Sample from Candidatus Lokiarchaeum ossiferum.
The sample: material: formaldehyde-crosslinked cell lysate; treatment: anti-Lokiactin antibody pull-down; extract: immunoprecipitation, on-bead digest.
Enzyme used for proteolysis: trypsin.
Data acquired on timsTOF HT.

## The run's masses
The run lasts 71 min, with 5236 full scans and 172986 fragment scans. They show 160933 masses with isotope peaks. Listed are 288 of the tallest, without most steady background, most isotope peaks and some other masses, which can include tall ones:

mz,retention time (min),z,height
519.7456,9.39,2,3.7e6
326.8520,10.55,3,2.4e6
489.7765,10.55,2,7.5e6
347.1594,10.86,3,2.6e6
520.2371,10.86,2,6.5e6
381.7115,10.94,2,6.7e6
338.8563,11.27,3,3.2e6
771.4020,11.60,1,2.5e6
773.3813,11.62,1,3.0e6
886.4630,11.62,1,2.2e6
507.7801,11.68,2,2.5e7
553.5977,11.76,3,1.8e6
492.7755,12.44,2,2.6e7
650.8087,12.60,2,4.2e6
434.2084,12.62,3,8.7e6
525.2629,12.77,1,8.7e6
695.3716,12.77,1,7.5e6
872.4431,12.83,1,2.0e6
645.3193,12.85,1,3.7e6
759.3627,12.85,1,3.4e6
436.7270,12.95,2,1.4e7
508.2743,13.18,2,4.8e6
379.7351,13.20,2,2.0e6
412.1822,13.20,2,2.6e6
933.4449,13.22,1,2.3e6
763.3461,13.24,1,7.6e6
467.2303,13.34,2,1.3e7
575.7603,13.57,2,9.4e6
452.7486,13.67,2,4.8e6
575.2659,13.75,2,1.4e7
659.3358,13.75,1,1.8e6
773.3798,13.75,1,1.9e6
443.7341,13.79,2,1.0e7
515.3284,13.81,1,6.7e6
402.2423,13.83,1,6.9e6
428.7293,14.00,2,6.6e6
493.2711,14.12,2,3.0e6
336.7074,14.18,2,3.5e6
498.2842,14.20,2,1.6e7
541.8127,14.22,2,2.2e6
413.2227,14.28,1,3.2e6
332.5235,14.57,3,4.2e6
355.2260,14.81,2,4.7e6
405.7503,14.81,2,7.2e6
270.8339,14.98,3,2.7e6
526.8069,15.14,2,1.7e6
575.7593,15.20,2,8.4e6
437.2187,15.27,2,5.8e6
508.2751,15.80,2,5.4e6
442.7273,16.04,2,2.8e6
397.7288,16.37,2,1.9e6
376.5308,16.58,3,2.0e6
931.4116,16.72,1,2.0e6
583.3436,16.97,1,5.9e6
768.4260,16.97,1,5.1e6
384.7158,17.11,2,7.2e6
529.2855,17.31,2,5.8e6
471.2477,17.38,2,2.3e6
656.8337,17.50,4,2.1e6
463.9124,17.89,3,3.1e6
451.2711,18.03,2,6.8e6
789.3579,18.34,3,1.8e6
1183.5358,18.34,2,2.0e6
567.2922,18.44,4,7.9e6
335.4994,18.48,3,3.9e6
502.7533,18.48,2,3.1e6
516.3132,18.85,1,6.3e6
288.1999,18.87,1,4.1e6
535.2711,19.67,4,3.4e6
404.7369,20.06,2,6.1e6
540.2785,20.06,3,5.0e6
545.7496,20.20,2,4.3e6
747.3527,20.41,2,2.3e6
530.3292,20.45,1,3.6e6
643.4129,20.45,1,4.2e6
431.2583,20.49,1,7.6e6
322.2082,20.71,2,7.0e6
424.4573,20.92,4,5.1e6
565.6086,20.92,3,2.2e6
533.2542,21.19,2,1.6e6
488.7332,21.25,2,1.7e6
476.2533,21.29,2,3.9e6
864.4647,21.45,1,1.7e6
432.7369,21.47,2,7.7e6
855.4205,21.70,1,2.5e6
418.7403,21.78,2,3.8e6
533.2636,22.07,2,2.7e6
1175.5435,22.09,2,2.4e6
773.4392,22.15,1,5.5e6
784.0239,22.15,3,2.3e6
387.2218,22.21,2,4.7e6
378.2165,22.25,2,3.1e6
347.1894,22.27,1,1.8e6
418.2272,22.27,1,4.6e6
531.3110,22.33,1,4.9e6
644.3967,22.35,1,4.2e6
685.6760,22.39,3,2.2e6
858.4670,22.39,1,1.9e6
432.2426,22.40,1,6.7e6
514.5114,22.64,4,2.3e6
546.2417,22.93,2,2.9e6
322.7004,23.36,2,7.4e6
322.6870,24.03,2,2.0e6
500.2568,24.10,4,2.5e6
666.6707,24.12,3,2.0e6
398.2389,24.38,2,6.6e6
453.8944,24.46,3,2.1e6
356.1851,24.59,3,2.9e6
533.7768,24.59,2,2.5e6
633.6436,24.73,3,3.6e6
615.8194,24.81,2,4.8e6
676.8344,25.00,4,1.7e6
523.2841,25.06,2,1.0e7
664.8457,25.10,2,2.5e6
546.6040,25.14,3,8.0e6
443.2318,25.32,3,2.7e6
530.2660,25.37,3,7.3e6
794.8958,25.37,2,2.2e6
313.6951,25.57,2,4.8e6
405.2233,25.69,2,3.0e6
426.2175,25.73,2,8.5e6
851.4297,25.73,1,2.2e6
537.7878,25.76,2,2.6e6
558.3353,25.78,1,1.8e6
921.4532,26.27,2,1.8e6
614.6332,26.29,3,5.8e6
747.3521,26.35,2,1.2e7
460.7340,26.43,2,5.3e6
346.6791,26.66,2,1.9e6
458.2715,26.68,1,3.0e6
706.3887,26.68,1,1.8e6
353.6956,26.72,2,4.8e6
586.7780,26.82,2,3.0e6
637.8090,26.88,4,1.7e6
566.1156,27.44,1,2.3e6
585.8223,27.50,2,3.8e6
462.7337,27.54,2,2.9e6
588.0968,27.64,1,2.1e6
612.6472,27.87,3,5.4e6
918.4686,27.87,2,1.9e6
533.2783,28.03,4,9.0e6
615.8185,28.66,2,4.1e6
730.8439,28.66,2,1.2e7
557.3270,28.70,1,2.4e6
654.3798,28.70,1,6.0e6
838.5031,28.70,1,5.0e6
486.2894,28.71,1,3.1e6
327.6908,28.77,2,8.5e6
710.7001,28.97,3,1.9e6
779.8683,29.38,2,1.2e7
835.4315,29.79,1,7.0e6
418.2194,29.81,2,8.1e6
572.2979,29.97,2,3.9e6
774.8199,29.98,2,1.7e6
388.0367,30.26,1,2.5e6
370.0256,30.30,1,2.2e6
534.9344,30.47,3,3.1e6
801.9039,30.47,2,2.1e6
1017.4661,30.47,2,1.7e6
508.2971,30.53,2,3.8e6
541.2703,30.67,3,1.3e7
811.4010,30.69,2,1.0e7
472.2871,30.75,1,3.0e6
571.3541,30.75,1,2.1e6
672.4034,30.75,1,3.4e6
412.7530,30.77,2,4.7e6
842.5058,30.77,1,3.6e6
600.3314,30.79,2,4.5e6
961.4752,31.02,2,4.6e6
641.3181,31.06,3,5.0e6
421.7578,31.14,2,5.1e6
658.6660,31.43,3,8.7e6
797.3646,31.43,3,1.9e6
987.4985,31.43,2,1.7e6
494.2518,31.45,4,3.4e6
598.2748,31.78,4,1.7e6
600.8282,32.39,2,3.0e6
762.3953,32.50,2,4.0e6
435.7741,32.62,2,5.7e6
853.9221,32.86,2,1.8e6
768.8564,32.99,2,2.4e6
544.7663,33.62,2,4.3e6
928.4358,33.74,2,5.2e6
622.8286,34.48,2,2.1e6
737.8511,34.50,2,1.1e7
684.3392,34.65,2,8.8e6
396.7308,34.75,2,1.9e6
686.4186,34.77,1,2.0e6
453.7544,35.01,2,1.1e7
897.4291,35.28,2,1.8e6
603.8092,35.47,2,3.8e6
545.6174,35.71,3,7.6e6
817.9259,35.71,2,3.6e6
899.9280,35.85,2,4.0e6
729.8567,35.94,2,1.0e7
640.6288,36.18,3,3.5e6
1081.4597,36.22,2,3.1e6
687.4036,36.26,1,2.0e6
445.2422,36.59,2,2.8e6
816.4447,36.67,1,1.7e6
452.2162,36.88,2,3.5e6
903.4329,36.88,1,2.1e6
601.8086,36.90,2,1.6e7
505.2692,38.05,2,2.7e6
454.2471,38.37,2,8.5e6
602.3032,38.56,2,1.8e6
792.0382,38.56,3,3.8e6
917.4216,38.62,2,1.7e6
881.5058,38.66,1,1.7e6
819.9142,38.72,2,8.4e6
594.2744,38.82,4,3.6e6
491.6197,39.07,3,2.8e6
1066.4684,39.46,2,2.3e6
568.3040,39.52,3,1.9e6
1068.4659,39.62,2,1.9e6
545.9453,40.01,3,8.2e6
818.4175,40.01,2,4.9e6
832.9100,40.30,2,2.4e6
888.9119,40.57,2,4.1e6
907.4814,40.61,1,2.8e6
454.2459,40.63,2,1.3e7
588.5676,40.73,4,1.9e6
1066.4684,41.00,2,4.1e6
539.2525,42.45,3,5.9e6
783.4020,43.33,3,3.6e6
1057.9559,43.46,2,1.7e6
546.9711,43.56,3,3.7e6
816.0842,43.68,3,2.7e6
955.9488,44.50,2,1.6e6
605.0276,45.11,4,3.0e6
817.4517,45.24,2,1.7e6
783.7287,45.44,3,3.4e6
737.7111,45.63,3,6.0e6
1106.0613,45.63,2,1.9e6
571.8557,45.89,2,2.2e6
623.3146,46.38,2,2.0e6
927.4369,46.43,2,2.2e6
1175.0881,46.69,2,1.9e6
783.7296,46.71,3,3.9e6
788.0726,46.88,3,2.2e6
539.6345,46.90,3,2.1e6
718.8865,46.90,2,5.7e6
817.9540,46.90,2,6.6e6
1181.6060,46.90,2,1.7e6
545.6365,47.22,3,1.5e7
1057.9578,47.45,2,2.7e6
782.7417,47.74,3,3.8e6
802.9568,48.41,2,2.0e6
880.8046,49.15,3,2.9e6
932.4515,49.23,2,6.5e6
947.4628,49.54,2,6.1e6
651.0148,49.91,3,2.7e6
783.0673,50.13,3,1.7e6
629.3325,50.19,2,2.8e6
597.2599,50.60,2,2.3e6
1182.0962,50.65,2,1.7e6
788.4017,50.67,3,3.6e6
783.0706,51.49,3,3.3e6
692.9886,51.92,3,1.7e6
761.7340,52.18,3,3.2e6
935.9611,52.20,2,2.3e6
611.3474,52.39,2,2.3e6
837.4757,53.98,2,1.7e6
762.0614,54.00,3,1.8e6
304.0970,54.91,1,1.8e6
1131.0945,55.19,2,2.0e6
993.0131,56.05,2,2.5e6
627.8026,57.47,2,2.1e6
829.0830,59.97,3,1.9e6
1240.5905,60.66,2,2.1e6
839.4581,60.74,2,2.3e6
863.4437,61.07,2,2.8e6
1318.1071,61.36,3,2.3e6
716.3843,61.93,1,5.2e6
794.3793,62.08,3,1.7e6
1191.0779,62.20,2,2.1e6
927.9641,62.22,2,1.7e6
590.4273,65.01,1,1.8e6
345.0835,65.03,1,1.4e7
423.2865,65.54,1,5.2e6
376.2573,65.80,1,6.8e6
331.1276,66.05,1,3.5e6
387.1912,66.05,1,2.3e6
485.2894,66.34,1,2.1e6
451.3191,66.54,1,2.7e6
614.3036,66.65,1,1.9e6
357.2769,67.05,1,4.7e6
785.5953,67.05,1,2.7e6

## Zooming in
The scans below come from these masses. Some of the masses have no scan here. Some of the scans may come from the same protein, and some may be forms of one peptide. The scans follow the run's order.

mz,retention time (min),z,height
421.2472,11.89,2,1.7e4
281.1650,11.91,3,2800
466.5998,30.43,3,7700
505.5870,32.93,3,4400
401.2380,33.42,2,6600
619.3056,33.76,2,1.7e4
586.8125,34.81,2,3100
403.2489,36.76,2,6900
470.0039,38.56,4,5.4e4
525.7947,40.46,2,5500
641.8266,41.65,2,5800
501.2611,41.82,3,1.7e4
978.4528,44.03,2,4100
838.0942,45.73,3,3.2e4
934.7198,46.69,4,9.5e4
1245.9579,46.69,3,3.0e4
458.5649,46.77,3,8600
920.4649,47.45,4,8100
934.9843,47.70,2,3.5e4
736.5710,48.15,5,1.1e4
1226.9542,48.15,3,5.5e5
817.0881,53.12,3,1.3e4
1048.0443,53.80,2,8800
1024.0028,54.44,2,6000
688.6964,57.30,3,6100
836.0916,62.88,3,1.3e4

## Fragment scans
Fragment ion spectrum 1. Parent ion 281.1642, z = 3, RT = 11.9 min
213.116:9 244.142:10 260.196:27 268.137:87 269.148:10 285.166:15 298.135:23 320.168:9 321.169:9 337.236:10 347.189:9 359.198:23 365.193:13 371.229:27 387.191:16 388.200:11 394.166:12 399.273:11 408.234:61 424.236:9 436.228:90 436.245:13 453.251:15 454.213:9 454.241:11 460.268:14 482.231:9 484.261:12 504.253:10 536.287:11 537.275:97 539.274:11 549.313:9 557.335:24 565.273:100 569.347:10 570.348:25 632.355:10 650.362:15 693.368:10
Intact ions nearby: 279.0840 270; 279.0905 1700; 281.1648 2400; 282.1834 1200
Identified fragments:
260.20 y2 +IK
460.27 y4 +AE
557.34 y5 +P
285.17 b2 +QR
453.25 b4 +PA
371.23 y3-18
268.14 b2-17
365.19 b3-17
436.23 b4-17
565.27 b5-17
454.24 internal RPAE
Possible identities:
  QRPAEIK (high)

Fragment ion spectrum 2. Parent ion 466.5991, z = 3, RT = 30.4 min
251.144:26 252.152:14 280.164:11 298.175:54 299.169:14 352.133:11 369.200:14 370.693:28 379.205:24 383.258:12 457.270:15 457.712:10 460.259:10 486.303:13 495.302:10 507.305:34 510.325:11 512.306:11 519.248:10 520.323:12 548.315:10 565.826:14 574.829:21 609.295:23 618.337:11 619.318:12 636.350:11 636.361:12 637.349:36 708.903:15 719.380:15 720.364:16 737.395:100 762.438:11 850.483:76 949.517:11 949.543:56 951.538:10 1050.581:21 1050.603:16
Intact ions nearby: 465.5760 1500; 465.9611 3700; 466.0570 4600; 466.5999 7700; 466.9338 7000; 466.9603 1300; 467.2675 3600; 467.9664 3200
Identified fragments:
507.31 y4
636.35 y5 +E
737.40 y6 +T
369.20 y6(2+)
850.48 y7 +I
949.54 y8 +V
1050.60 y9 +T
548.32 b5
762.44 b7 +IT
618.34 y5-18
619.32 y5-17
719.38 y6-18
720.36 y6-17
520.32 a5
280.16 internal PTV-18
298.18 internal PTV
512.31 internal PTVIT
Possible identities:
  IHPTVITEGFRK (very high)

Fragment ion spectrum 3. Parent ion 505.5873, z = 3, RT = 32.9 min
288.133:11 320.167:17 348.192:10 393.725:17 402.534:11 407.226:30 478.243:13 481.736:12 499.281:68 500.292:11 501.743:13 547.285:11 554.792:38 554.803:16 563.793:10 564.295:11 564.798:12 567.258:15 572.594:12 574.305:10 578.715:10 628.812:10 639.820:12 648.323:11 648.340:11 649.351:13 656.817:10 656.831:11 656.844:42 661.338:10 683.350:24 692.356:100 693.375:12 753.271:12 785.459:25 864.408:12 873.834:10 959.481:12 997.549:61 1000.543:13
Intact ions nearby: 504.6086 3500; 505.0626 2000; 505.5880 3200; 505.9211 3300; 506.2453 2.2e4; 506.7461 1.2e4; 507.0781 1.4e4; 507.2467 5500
Identified fragments:
407.23 y3 +PYK
785.46 y6 +HKL
997.55 y8 +PD
499.28 y8(2+)
563.79 y9(2+) +E
656.84 y10(2+) +W
692.36 y11(2+) +A
554.79 y9-18(2+)
648.32 y10-17(2+)
683.35 y11-18(2+)
478.24 internal PDHK
564.30 y9(2+) 13C
564.80 y9(2+) 13C2
Possible identities:
  MAWEPDHKLPYK (very high)

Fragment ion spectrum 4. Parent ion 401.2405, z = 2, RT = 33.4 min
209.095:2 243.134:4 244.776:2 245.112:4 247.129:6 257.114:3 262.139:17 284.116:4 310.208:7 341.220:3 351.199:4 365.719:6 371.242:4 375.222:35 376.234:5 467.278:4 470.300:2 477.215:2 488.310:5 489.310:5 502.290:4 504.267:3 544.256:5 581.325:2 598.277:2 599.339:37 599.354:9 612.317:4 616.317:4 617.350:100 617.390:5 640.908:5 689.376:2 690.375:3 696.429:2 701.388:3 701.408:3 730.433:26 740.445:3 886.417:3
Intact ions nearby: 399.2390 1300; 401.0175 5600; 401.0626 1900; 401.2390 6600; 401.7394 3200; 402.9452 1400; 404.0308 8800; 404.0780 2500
Identified fragments:
262.14 y2 +DK
375.22 y3 +L
488.31 y4 +I
617.35 y5 +E
730.43 y6 +I
365.72 y6(2+)
245.11 y2-17
470.30 y4-18
599.34 y5-18
243.13 internal IE
Possible identities:
  AIEILDK (high)

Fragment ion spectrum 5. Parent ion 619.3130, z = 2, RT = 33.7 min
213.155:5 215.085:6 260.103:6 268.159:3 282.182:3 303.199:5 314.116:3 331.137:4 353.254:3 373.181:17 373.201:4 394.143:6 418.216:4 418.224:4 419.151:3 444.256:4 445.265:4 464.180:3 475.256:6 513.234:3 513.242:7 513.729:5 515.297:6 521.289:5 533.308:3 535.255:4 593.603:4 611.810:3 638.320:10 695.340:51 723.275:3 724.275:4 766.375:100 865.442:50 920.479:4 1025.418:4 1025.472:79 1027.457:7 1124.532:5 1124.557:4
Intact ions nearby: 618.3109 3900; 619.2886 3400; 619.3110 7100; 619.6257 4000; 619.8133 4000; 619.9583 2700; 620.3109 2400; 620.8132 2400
Identified fragments:
303.20 y3 +VGK
418.22 y4 +D
475.26 y5 +G
638.32 y6 +Y
695.34 y7 +G
766.38 y8 +A
865.44 y9 +V
1025.47 y10 +C[Carbamidomethyl]
513.24 y10(2+)
1124.53 y11 +V
Possible identities:
  IVC[Carbamidomethyl]VAGYGDVGK (very high)

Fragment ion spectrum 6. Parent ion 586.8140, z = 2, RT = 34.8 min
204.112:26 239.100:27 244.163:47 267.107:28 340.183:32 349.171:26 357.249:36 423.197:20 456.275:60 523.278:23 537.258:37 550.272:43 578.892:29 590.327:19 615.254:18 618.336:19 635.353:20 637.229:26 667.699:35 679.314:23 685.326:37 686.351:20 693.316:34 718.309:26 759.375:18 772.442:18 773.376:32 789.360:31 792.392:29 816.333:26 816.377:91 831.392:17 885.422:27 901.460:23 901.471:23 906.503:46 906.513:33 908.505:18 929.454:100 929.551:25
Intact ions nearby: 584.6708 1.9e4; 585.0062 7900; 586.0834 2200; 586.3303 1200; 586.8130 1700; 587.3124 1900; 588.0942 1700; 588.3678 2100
Identified fragments:
244.16 y2 +PK
357.25 y3 +L
906.51 y8
267.11 b2 +HE
423.20 b4 +VG
685.33 b6 +VY
816.38 b7 +M
929.45 b8 +L
901.46 a8
Possible identities:
  HEVGVYMLPK (high)

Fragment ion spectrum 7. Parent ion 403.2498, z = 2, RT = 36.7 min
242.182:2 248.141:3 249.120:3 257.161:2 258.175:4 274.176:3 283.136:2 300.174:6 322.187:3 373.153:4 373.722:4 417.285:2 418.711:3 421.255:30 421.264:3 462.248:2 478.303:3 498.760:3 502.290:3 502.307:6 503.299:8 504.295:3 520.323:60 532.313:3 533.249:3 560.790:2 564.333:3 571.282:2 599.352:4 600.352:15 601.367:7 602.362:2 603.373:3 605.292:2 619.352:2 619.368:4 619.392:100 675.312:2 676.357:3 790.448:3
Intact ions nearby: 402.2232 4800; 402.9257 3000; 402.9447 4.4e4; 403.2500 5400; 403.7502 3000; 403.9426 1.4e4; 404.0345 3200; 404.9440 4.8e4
Identified fragments:
421.26 y3 +FVR
520.32 y4 +V
619.39 y5 +V
532.31 b5
257.16 y2-17
503.30 y4-17
602.36 y5-17
Possible identities:
  SVVVFVR (very high)

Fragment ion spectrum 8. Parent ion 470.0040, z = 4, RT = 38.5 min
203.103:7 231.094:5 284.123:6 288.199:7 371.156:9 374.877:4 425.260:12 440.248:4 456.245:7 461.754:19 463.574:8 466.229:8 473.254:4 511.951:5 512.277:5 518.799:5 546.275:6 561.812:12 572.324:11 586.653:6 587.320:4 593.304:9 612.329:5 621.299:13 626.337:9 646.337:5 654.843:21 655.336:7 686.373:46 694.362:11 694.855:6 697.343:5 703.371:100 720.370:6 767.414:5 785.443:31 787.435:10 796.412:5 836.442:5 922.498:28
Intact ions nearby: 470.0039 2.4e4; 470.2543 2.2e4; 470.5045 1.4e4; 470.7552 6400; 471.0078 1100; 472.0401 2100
Identified fragments: none made
Possible identities: unassigned

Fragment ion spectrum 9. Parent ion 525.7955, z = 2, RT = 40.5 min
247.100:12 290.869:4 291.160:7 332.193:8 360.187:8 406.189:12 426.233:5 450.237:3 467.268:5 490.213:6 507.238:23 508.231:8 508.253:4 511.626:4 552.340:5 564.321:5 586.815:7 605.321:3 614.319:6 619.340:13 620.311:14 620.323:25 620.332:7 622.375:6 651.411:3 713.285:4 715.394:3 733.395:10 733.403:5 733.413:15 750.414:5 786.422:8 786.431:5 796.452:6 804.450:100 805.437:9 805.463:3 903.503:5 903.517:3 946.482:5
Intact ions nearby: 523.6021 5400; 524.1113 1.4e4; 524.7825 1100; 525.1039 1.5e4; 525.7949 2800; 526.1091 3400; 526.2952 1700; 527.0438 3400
Identified fragments:
406.19 y4
507.24 y5 +T
620.32 y6 +L
733.41 y7 +L
804.45 y8 +A
903.52 y9 +V
490.21 y5-17
715.39 y7-18
786.43 y8-18
Possible identities:
  FVALLTN[Deamidated]GSK (high)

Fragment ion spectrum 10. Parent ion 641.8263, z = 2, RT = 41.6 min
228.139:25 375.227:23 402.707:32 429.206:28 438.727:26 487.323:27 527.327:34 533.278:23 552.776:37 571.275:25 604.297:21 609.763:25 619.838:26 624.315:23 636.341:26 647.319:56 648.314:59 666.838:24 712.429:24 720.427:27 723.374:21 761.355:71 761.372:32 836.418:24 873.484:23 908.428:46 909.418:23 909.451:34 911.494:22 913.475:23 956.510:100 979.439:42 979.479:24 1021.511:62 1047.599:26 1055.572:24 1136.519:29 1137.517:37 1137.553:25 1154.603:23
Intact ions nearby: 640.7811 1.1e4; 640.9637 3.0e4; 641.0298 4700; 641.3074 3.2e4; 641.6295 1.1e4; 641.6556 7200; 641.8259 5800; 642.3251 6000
Identified fragments:
375.23 y3 +IDK
636.34 y5 +NF
979.48 y8 +LDD
647.32 b5
761.36 b6 +N
908.43 b7 +F
1021.51 b8 +I
1136.52 b9 +D
1137.52 b9 13C
Possible identities:
  FRLDDNFIDK (very high)

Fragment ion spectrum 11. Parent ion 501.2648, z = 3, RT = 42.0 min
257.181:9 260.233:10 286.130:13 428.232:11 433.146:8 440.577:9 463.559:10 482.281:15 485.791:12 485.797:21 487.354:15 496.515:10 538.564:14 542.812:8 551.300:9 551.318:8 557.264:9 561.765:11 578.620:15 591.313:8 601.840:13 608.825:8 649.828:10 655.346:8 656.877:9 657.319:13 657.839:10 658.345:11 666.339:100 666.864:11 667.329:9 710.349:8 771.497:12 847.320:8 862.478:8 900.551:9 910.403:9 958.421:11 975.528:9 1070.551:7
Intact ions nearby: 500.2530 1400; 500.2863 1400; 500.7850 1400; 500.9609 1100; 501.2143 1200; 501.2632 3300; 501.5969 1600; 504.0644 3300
Identified fragments:
487.35 y4
771.50 y6 +HF
485.80 y8(2+) +AQ
551.32 y9(2+) +M
608.83 y10(2+) +D
666.34 y11(2+) +D
542.81 y9-17(2+)
657.84 y11-17(2+)
658.35 y11-17(2+) 13C
Possible identities:
  GIDDMAQHFLVKK (very high)

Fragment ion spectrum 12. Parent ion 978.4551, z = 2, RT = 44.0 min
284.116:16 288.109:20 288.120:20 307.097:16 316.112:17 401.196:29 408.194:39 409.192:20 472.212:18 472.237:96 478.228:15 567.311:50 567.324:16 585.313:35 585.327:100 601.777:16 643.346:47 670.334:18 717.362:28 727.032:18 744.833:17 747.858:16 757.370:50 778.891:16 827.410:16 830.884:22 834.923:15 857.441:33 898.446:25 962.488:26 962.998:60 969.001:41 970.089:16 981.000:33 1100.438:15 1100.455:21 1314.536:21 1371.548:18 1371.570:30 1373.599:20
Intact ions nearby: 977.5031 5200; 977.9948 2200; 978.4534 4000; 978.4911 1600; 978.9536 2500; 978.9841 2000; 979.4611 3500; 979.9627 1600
Identified fragments:
408.19 y3 +TC[Carbamidomethyl]K
670.33 y5 +YV
1100.46 y9
1314.54 y11 +DV
1371.57 y12 +G
288.12 b3 +SAE
401.20 b4 +I
472.24 b5 +A
585.33 b6 +L
757.37 b8 +GD
567.31 b6-18
316.11 internal DEA
Possible identities:
  SAEIALGDVDDEAYVTC[Carbamidomethyl]K (very high)

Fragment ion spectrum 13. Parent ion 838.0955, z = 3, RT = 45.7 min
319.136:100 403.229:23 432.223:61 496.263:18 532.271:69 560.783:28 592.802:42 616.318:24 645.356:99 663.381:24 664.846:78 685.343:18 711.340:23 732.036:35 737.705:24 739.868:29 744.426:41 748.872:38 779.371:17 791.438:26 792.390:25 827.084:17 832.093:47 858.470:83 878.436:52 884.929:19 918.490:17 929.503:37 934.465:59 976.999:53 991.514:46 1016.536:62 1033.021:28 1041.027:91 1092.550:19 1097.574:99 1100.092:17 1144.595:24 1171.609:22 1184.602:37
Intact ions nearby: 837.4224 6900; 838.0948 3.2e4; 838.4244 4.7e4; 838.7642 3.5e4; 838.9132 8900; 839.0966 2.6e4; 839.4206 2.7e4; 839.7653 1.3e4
Identified fragments:
403.23 y3 +DLR
532.27 y4 +E
645.36 y5 +I
496.26 b4
1144.60 b9
616.32 b10(2+) +S
664.85 b11(2+) +P
934.47 b15(2+)
832.09 precursor-18(3+)
Possible identities:
  [Carbamyl]-QRPAEIKDYSPYFKTIEDLR (very low)

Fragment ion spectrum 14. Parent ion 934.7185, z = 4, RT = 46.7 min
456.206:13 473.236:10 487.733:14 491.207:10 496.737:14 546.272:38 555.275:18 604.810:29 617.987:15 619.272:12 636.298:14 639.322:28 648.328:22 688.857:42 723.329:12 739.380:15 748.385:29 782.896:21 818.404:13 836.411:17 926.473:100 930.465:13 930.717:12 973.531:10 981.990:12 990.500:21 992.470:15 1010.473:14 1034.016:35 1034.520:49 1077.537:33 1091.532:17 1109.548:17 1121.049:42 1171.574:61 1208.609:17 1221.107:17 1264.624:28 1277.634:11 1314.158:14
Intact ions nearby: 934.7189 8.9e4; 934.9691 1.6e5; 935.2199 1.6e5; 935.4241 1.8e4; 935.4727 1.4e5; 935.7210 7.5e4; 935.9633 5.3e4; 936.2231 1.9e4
Identified fragments:
973.53 y9
926.47 y17(2+)
617.99 y17(3+)
990.50 y18(2+) +Q
1034.02 y19(2+) +S
1077.54 y20(2+) +S
1121.05 y21(2+) +S
1171.57 y22(2+) +T
1221.11 y23(2+) +V
1264.62 y24(2+) +S
1314.16 y25(2+) +V
473.24 b5
636.30 b6 +Y
723.33 b7 +S
836.41 b8 +L
1010.47 b10 +SS
1109.55 b11 +V
1208.61 b12 +V
981.99 y18-17(2+)
456.21 b5-17
619.27 b6-17
818.40 b8-18
992.47 b10-18
1091.53 b11-18
1277.63 b13-18
930.47 precursor-17(4+)
930.72 precursor-17(4+) 13C
1034.52 y19(2+) 13C
Possible identities:
  QSSGLYSLSSVVSVTSSSQPVTC[Carbamidomethyl]NVAHPATNTKVDK (high)

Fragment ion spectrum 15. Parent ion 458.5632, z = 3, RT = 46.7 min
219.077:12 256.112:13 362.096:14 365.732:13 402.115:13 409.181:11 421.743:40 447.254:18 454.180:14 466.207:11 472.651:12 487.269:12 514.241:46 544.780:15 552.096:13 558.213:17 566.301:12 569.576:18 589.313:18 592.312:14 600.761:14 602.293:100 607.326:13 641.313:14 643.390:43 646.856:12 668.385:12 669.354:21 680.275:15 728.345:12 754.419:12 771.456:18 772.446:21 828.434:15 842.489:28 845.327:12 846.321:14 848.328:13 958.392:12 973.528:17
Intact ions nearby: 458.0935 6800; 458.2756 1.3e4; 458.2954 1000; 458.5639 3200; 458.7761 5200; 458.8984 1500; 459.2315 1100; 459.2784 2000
Compared with scan 11, this peptide measures about 128.10 Da lighter. Moved by the same mass, divided by the ion's charge: that scan's y6 to 643.39 (y5 here), y8(2+) to 421.74 (y7(2+) here), y9(2+) to 487.27 (y8(2+) here), y10(2+) to 544.78 (y9(2+) here), y11(2+) to 602.29 (y10(2+) here).
Identified fragments:
643.39 y5
771.46 y6 +Q
842.49 y7 +A
421.74 y7(2+)
973.53 y8 +M
487.27 y8(2+)
544.78 y9(2+) +D
602.29 y10(2+) +D
754.42 y6-17
Possible identities:
  GIDDMAQHFLVK (very high)

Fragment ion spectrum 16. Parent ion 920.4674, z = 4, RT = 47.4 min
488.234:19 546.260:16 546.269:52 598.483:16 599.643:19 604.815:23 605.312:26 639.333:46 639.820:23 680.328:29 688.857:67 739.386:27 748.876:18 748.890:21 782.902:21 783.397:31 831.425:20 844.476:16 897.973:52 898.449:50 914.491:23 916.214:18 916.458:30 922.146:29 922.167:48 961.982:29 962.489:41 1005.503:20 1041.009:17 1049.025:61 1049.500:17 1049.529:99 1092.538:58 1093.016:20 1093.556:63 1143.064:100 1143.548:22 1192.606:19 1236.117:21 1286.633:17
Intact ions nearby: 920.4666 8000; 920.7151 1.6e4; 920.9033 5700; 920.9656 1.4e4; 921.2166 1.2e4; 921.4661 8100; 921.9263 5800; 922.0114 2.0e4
Compared with scan 14, this peptide measures about 57.00 Da lighter. Moved by the same mass, divided by the ion's charge: scan 14's y17(2+) to 897.97, y18(2+) to 961.98, y19(2+) to 1005.50, y20(2+) to 1049.03, y21(2+) to 1092.54.
Identified fragments:
897.97 y17(2+)
961.98 y18(2+) +Q
1005.50 y19(2+) +S
1049.03 y20(2+) +S
1092.54 y21(2+) +S
1143.06 y22(2+) +T
1192.61 y23(2+) +V
1236.12 y24(2+) +S
1093.56 y10-17
688.86 y13-18(2+)
916.21 precursor-17(4+)
916.46 precursor-17(4+) 13C
962.49 y18(2+) 13C
1049.53 y20(2+) 13C
Possible identities:
  QSSGLYSLSSVVSVTSSSQPVTCNVAHPATNTKVDK (low)

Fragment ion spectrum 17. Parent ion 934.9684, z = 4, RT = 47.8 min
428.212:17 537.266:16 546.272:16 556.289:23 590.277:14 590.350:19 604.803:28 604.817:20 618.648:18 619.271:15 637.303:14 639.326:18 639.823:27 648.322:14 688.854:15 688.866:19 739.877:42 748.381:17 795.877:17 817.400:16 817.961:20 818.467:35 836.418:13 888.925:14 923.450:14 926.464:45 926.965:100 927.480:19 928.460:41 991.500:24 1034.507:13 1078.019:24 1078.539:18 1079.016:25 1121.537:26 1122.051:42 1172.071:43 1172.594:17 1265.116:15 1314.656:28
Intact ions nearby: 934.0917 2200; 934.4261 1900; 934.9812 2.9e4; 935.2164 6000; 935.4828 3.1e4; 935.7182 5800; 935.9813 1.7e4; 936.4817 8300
Relative to scan 14, the neutral mass is about 1.00 Da heavier. Shared peaks include that scan's b8. Shifted by that mass, divided by the ion's charge: that scan's y17(2+) to 926.97, y19(2+) to 1034.51, y20(2+) to 1078.02, y21(2+) to 1121.54, y22(2+) to 1172.07.
Identified fragments:
590.35 y5
556.29 y10(2+)
926.97 y17(2+)
1034.51 y19(2+) +SQ
1078.02 y20(2+) +S
1121.54 y21(2+) +S
1172.07 y22(2+) +T
1265.12 y24(2+) +SV
1314.66 y25(2+) +V
836.42 b8
923.45 b9 +S
619.27 b6-17
Possible identities:
  QSSGLYSLSSVVSVTSSSQPVTC[Carbamidomethyl]NVAHPATN[Deamidated]TKVDK (moderate)
  QSSGLYSLSSVVSVTSSSQPVTC[Carbamidomethyl]N[Deamidated]VAHPATNTKVDK (very low)

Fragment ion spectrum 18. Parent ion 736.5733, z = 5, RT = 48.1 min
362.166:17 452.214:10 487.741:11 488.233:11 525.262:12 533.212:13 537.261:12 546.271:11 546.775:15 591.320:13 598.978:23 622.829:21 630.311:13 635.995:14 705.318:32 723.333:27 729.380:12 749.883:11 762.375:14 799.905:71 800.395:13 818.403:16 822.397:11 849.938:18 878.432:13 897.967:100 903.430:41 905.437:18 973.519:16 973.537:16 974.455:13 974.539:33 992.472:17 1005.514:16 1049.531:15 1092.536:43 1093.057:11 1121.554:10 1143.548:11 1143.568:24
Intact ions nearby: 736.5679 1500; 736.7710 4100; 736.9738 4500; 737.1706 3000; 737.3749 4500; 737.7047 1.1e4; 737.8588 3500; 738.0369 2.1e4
Against scan 14, the neutral mass is about 57.01 Da lighter. Recurring here: that scan's b7 and y9. Shifted by that mass, divided by the ion's charge: scan 14's y17(2+) to 897.97, y17(3+) to 598.98, y19(2+) to 1005.51, y21(2+) to 1092.54.
Identified fragments:
973.54 y9
591.32 y11(2+) +AH
799.91 y15(2+)
897.97 y17(2+) +PV
598.98 y17(3+)
1005.51 y19(2+) +SQ
1092.54 y21(2+) +SS
762.38 y22(3+) +T
723.33 b7
705.32 b7-18
818.40 b8-18
905.44 b9-18
992.47 b10-18
Possible identities:
  QSSGLYSLSSVVSVTSSSQPVTCNVAHPATNTKVDK (low)

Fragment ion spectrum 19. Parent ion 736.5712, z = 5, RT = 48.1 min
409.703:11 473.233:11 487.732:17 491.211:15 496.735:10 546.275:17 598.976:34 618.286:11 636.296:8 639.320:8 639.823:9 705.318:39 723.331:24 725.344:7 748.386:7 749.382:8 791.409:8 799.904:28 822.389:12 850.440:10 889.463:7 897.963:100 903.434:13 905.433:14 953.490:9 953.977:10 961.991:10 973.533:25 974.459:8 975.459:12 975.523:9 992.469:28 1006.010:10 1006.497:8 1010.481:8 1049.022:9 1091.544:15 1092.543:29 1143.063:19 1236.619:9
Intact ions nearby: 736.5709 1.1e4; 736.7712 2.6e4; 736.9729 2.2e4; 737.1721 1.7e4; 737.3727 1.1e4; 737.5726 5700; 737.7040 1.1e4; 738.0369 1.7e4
Compared with scan 14, this peptide measures about 57.03 Da lighter. The peaks in common include that scan's b5, b6, b7, b10 and y9. Shifted by that mass, divided by the ion's charge: that scan's y17(2+) to 897.96, y17(3+) to 598.98, y18(2+) to 961.99, y20(2+) to 1049.02, y21(2+) to 1092.54.
Identified fragments:
973.53 y9
749.38 y14(2+)
799.90 y15(2+) +T
897.96 y17(2+) +PV
598.98 y17(3+)
961.99 y18(2+) +Q
1049.02 y20(2+) +SS
1092.54 y21(2+) +S
1143.06 y22(2+) +T
473.23 b5
636.30 b6 +Y
723.33 b7 +S
1010.48 b10 +LSS
618.29 b6-18
705.32 b7-18
905.43 b9-18
992.47 b10-18
1091.54 b11-18
Possible identities:
  QSSGLYSLSSVVSVTSSSQPVTCNVAHPATNTKVDK (high)

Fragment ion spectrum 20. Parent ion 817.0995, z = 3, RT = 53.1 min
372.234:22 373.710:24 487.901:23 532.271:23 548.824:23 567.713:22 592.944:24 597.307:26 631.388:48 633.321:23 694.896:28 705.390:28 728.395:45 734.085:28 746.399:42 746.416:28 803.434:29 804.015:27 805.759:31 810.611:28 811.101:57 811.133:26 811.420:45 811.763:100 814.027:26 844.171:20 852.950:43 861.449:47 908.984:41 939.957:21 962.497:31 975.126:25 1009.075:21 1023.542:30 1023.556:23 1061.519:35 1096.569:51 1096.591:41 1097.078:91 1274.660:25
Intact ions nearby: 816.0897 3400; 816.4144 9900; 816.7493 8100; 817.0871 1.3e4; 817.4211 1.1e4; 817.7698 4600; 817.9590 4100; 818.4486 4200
Identified fragments:
631.39 y6
861.45 y8 +DD
962.50 y9 +T
532.27 y10(2+) +T
694.90 y13(2+) +VII
908.98 y17(2+)
1096.57 y20(2+) +FDI
633.32 b5
746.42 b6 +I
373.71 b6(2+)
1061.52 b9 +ADE
728.40 b6-18
811.10 precursor-18(3+)
811.42 precursor-17(3+)
1097.08 y20(2+) 13C
Possible identities:
  EKFDIIADEVIITTDDGTIGRK (high)

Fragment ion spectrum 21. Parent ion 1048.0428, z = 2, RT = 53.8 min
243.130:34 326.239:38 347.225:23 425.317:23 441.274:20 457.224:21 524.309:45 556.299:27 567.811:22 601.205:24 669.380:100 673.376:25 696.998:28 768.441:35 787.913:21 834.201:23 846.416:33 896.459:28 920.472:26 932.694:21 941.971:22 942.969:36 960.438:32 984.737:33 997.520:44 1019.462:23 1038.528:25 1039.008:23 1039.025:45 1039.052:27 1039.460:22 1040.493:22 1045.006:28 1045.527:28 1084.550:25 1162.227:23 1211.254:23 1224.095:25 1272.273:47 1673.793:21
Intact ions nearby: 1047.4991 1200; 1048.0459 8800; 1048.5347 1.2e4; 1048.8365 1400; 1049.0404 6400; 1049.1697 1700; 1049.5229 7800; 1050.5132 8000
Identified fragments:
524.31 y4
941.97 y17(2+)
326.24 b3 +VLL
425.32 b4 +V
669.38 b6 +DE
768.44 b7 +V
997.52 b9 +ND
1084.55 b10 +S
1039.05 precursor-18(2+)
Possible identities:
  VLLVDEVNDSGSTLEYTLK (high)

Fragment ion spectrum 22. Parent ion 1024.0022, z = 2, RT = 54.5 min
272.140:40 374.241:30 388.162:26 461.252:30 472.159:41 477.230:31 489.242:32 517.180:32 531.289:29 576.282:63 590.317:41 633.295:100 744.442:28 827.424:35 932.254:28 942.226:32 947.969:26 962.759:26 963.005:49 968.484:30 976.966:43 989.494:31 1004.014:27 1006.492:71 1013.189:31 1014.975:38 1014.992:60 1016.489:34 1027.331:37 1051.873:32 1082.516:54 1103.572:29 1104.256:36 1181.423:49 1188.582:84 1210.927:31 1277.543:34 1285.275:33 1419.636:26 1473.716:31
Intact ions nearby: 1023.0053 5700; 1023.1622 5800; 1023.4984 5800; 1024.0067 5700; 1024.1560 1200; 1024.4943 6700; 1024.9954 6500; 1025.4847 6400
Identified fragments:
477.23 y4
590.32 y5 +L
1188.58 y10
489.24 b6
576.28 b7 +S
633.30 b8 +G
461.25 a6
1014.99 precursor-18(2+)
Possible identities:
  GFGGVASGPEPLQEMLDSQK (high)

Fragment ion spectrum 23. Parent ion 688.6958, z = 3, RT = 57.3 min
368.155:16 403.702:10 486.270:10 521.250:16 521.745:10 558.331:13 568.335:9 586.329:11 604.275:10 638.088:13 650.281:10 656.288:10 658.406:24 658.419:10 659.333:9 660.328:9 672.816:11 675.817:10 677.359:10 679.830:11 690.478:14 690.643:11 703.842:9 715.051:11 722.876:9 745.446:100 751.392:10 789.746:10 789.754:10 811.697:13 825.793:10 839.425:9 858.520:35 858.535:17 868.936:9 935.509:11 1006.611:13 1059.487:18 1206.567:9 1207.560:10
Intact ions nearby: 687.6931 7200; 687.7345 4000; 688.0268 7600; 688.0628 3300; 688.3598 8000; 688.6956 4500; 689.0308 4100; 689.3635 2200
Identified fragments:
658.42 y6
745.45 y7 +S
858.54 y8 +I
586.33 b6
1059.49 b10
1206.57 b11 +F
660.33 b12(2+) +I
703.84 b13(2+) +S
558.33 y10-18(2+)
521.25 b10-18(2+)
521.75 b10-17(2+)
1207.56 b11 13C
Possible identities:
  KEGASLDETQFISGLILDK (high)

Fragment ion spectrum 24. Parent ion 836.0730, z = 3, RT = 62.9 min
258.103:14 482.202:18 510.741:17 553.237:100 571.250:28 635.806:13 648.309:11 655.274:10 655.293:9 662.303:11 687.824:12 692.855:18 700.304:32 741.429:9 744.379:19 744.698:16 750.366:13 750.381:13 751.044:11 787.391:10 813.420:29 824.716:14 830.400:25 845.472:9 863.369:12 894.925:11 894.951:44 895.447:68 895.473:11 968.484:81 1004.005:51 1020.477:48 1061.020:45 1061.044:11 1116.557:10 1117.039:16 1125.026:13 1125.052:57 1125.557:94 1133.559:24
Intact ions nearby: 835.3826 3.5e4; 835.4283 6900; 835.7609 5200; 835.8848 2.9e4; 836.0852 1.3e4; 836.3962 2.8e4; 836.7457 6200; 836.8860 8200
Identified fragments:
662.30 y5
1020.48 y8 +PNF
510.74 y8(2+)
1133.56 y9 +L
635.81 y10(2+) +H
813.42 y13(2+) +EIL
894.95 y14(2+) +Y
968.48 y15(2+) +F
1004.01 y16(2+) +A
1061.02 y17(2+) +N
1125.05 y18(2+) +Q
571.25 b5
482.20 b4-18
553.24 b5-18
700.30 b6-18
863.37 b7-18
830.40 precursor-17(3+)
895.45 y14(2+) 13C
1125.56 y18(2+) 13C
Possible identities:
  EQQNAFYEILHLPNFTEEQR (moderate)

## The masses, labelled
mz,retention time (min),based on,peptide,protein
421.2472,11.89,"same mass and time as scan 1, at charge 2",QRPAEIK,"KRT14 of Homo sapiens (or a close relative), a contaminant"
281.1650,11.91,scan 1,QRPAEIK,"KRT14 of Homo sapiens (or a close relative), a contaminant"
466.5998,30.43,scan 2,IHPTVITEGFRK,Thermosome subunit alpha (A0ABY6HV21)
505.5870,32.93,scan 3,MAWEPDHKLPYK,ahcY
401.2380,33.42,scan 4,AIEILDK,Thermosome subunit alpha (A0ABY6HV21)
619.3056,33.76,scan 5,IVC[Carbamidomethyl]VAGYGDVGK,ahcY
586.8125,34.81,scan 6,HEVGVYMLPK,ahcY
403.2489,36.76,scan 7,SVVVFVR,Thermosome subunit alpha (A0ABY6HV21)
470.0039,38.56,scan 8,not assigned,-
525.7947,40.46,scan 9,FVALLTN[Deamidated]GSK,Sulfide dehydrogenase subunit beta (A0ABY6HUQ4)
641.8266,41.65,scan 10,FRLDDNFIDK,ribonucleoside-triphosphate reductase (thioredoxin) (A0ABY6HT05)
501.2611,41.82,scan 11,GIDDMAQHFLVKK,Thermosome subunit alpha (A0ABY6HV21)
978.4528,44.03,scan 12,SAEIALGDVDDEAYVTC[Carbamidomethyl]K,ribonucleoside-triphosphate reductase (thioredoxin) (A0ABY6HT05)
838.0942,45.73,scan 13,[Carbamyl]-QRPAEIKDYSPYFKTIEDLR (only a guess),"KRT14 of Homo sapiens (or a close relative), a contaminant, if the peptide is right"
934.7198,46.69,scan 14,QSSGLYSLSSVVSVTSSSQPVTC[Carbamidomethyl]NVAHPATNTKVDK,-
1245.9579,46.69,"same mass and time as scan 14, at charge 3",QSSGLYSLSSVVSVTSSSQPVTC[Carbamidomethyl]NVAHPATNTKVDK,-
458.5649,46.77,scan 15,GIDDMAQHFLVK,Thermosome subunit alpha (A0ABY6HV21)
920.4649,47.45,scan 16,QSSGLYSLSSVVSVTSSSQPVTCNVAHPATNTKVDK (uncertain),-
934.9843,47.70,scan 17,QSSGLYSLSSVVSVTSSSQPVTC[Carbamidomethyl]NVAHPATN[Deamidated]TKVDK (site uncertain),-
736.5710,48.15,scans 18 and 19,QSSGLYSLSSVVSVTSSSQPVTCNVAHPATNTKVDK,-
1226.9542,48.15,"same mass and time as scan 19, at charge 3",QSSGLYSLSSVVSVTSSSQPVTCNVAHPATNTKVDK,-
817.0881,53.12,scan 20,EKFDIIADEVIITTDDGTIGRK,Sulfide dehydrogenase subunit beta (A0ABY6HUQ4)
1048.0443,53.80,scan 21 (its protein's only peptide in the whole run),VLLVDEVNDSGSTLEYTLK,Xanthine phosphoribosyltransferase (A0ABY6HR51) (rests on one peptide)
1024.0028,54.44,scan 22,GFGGVASGPEPLQEMLDSQK,ribonucleoside-triphosphate reductase (thioredoxin) (A0ABY6HT05)
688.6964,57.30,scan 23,KEGASLDETQFISGLILDK,Thermosome subunit alpha (A0ABY6HV21)
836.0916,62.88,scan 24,EQQNAFYEILHLPNFTEEQR (uncertain),-

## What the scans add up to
- Scans 2, 4, 7, 11, 15 and 23: 6 peptides of Thermosome subunit alpha (NEF87_003649, A0ABY6HV21). These scans cover residues 119-130, 135-141, 205-223, 296-308 and 371-377 of its 561 residues.
- Scans 3, 5 and 6: 3 peptides of Adenosylhomocysteinase (ahcY, A0ABY6HV84). These scans cover residues 9-20, 227-238 and 390-399 of its 443 residues.
- Scans 9 and 20: 2 peptides of Sulfide dehydrogenase subunit beta (NEF87_003530, A0ABY6HUQ4). These scans cover residues 147-168 and 198-207 of its 299 residues.
- Scans 10, 12 and 22: 3 peptides of ribonucleoside-triphosphate reductase (thioredoxin) (NEF87_002930, A0ABY6HT05). These scans cover residues 109-118, 318-337 and 372-389 of its 868 residues.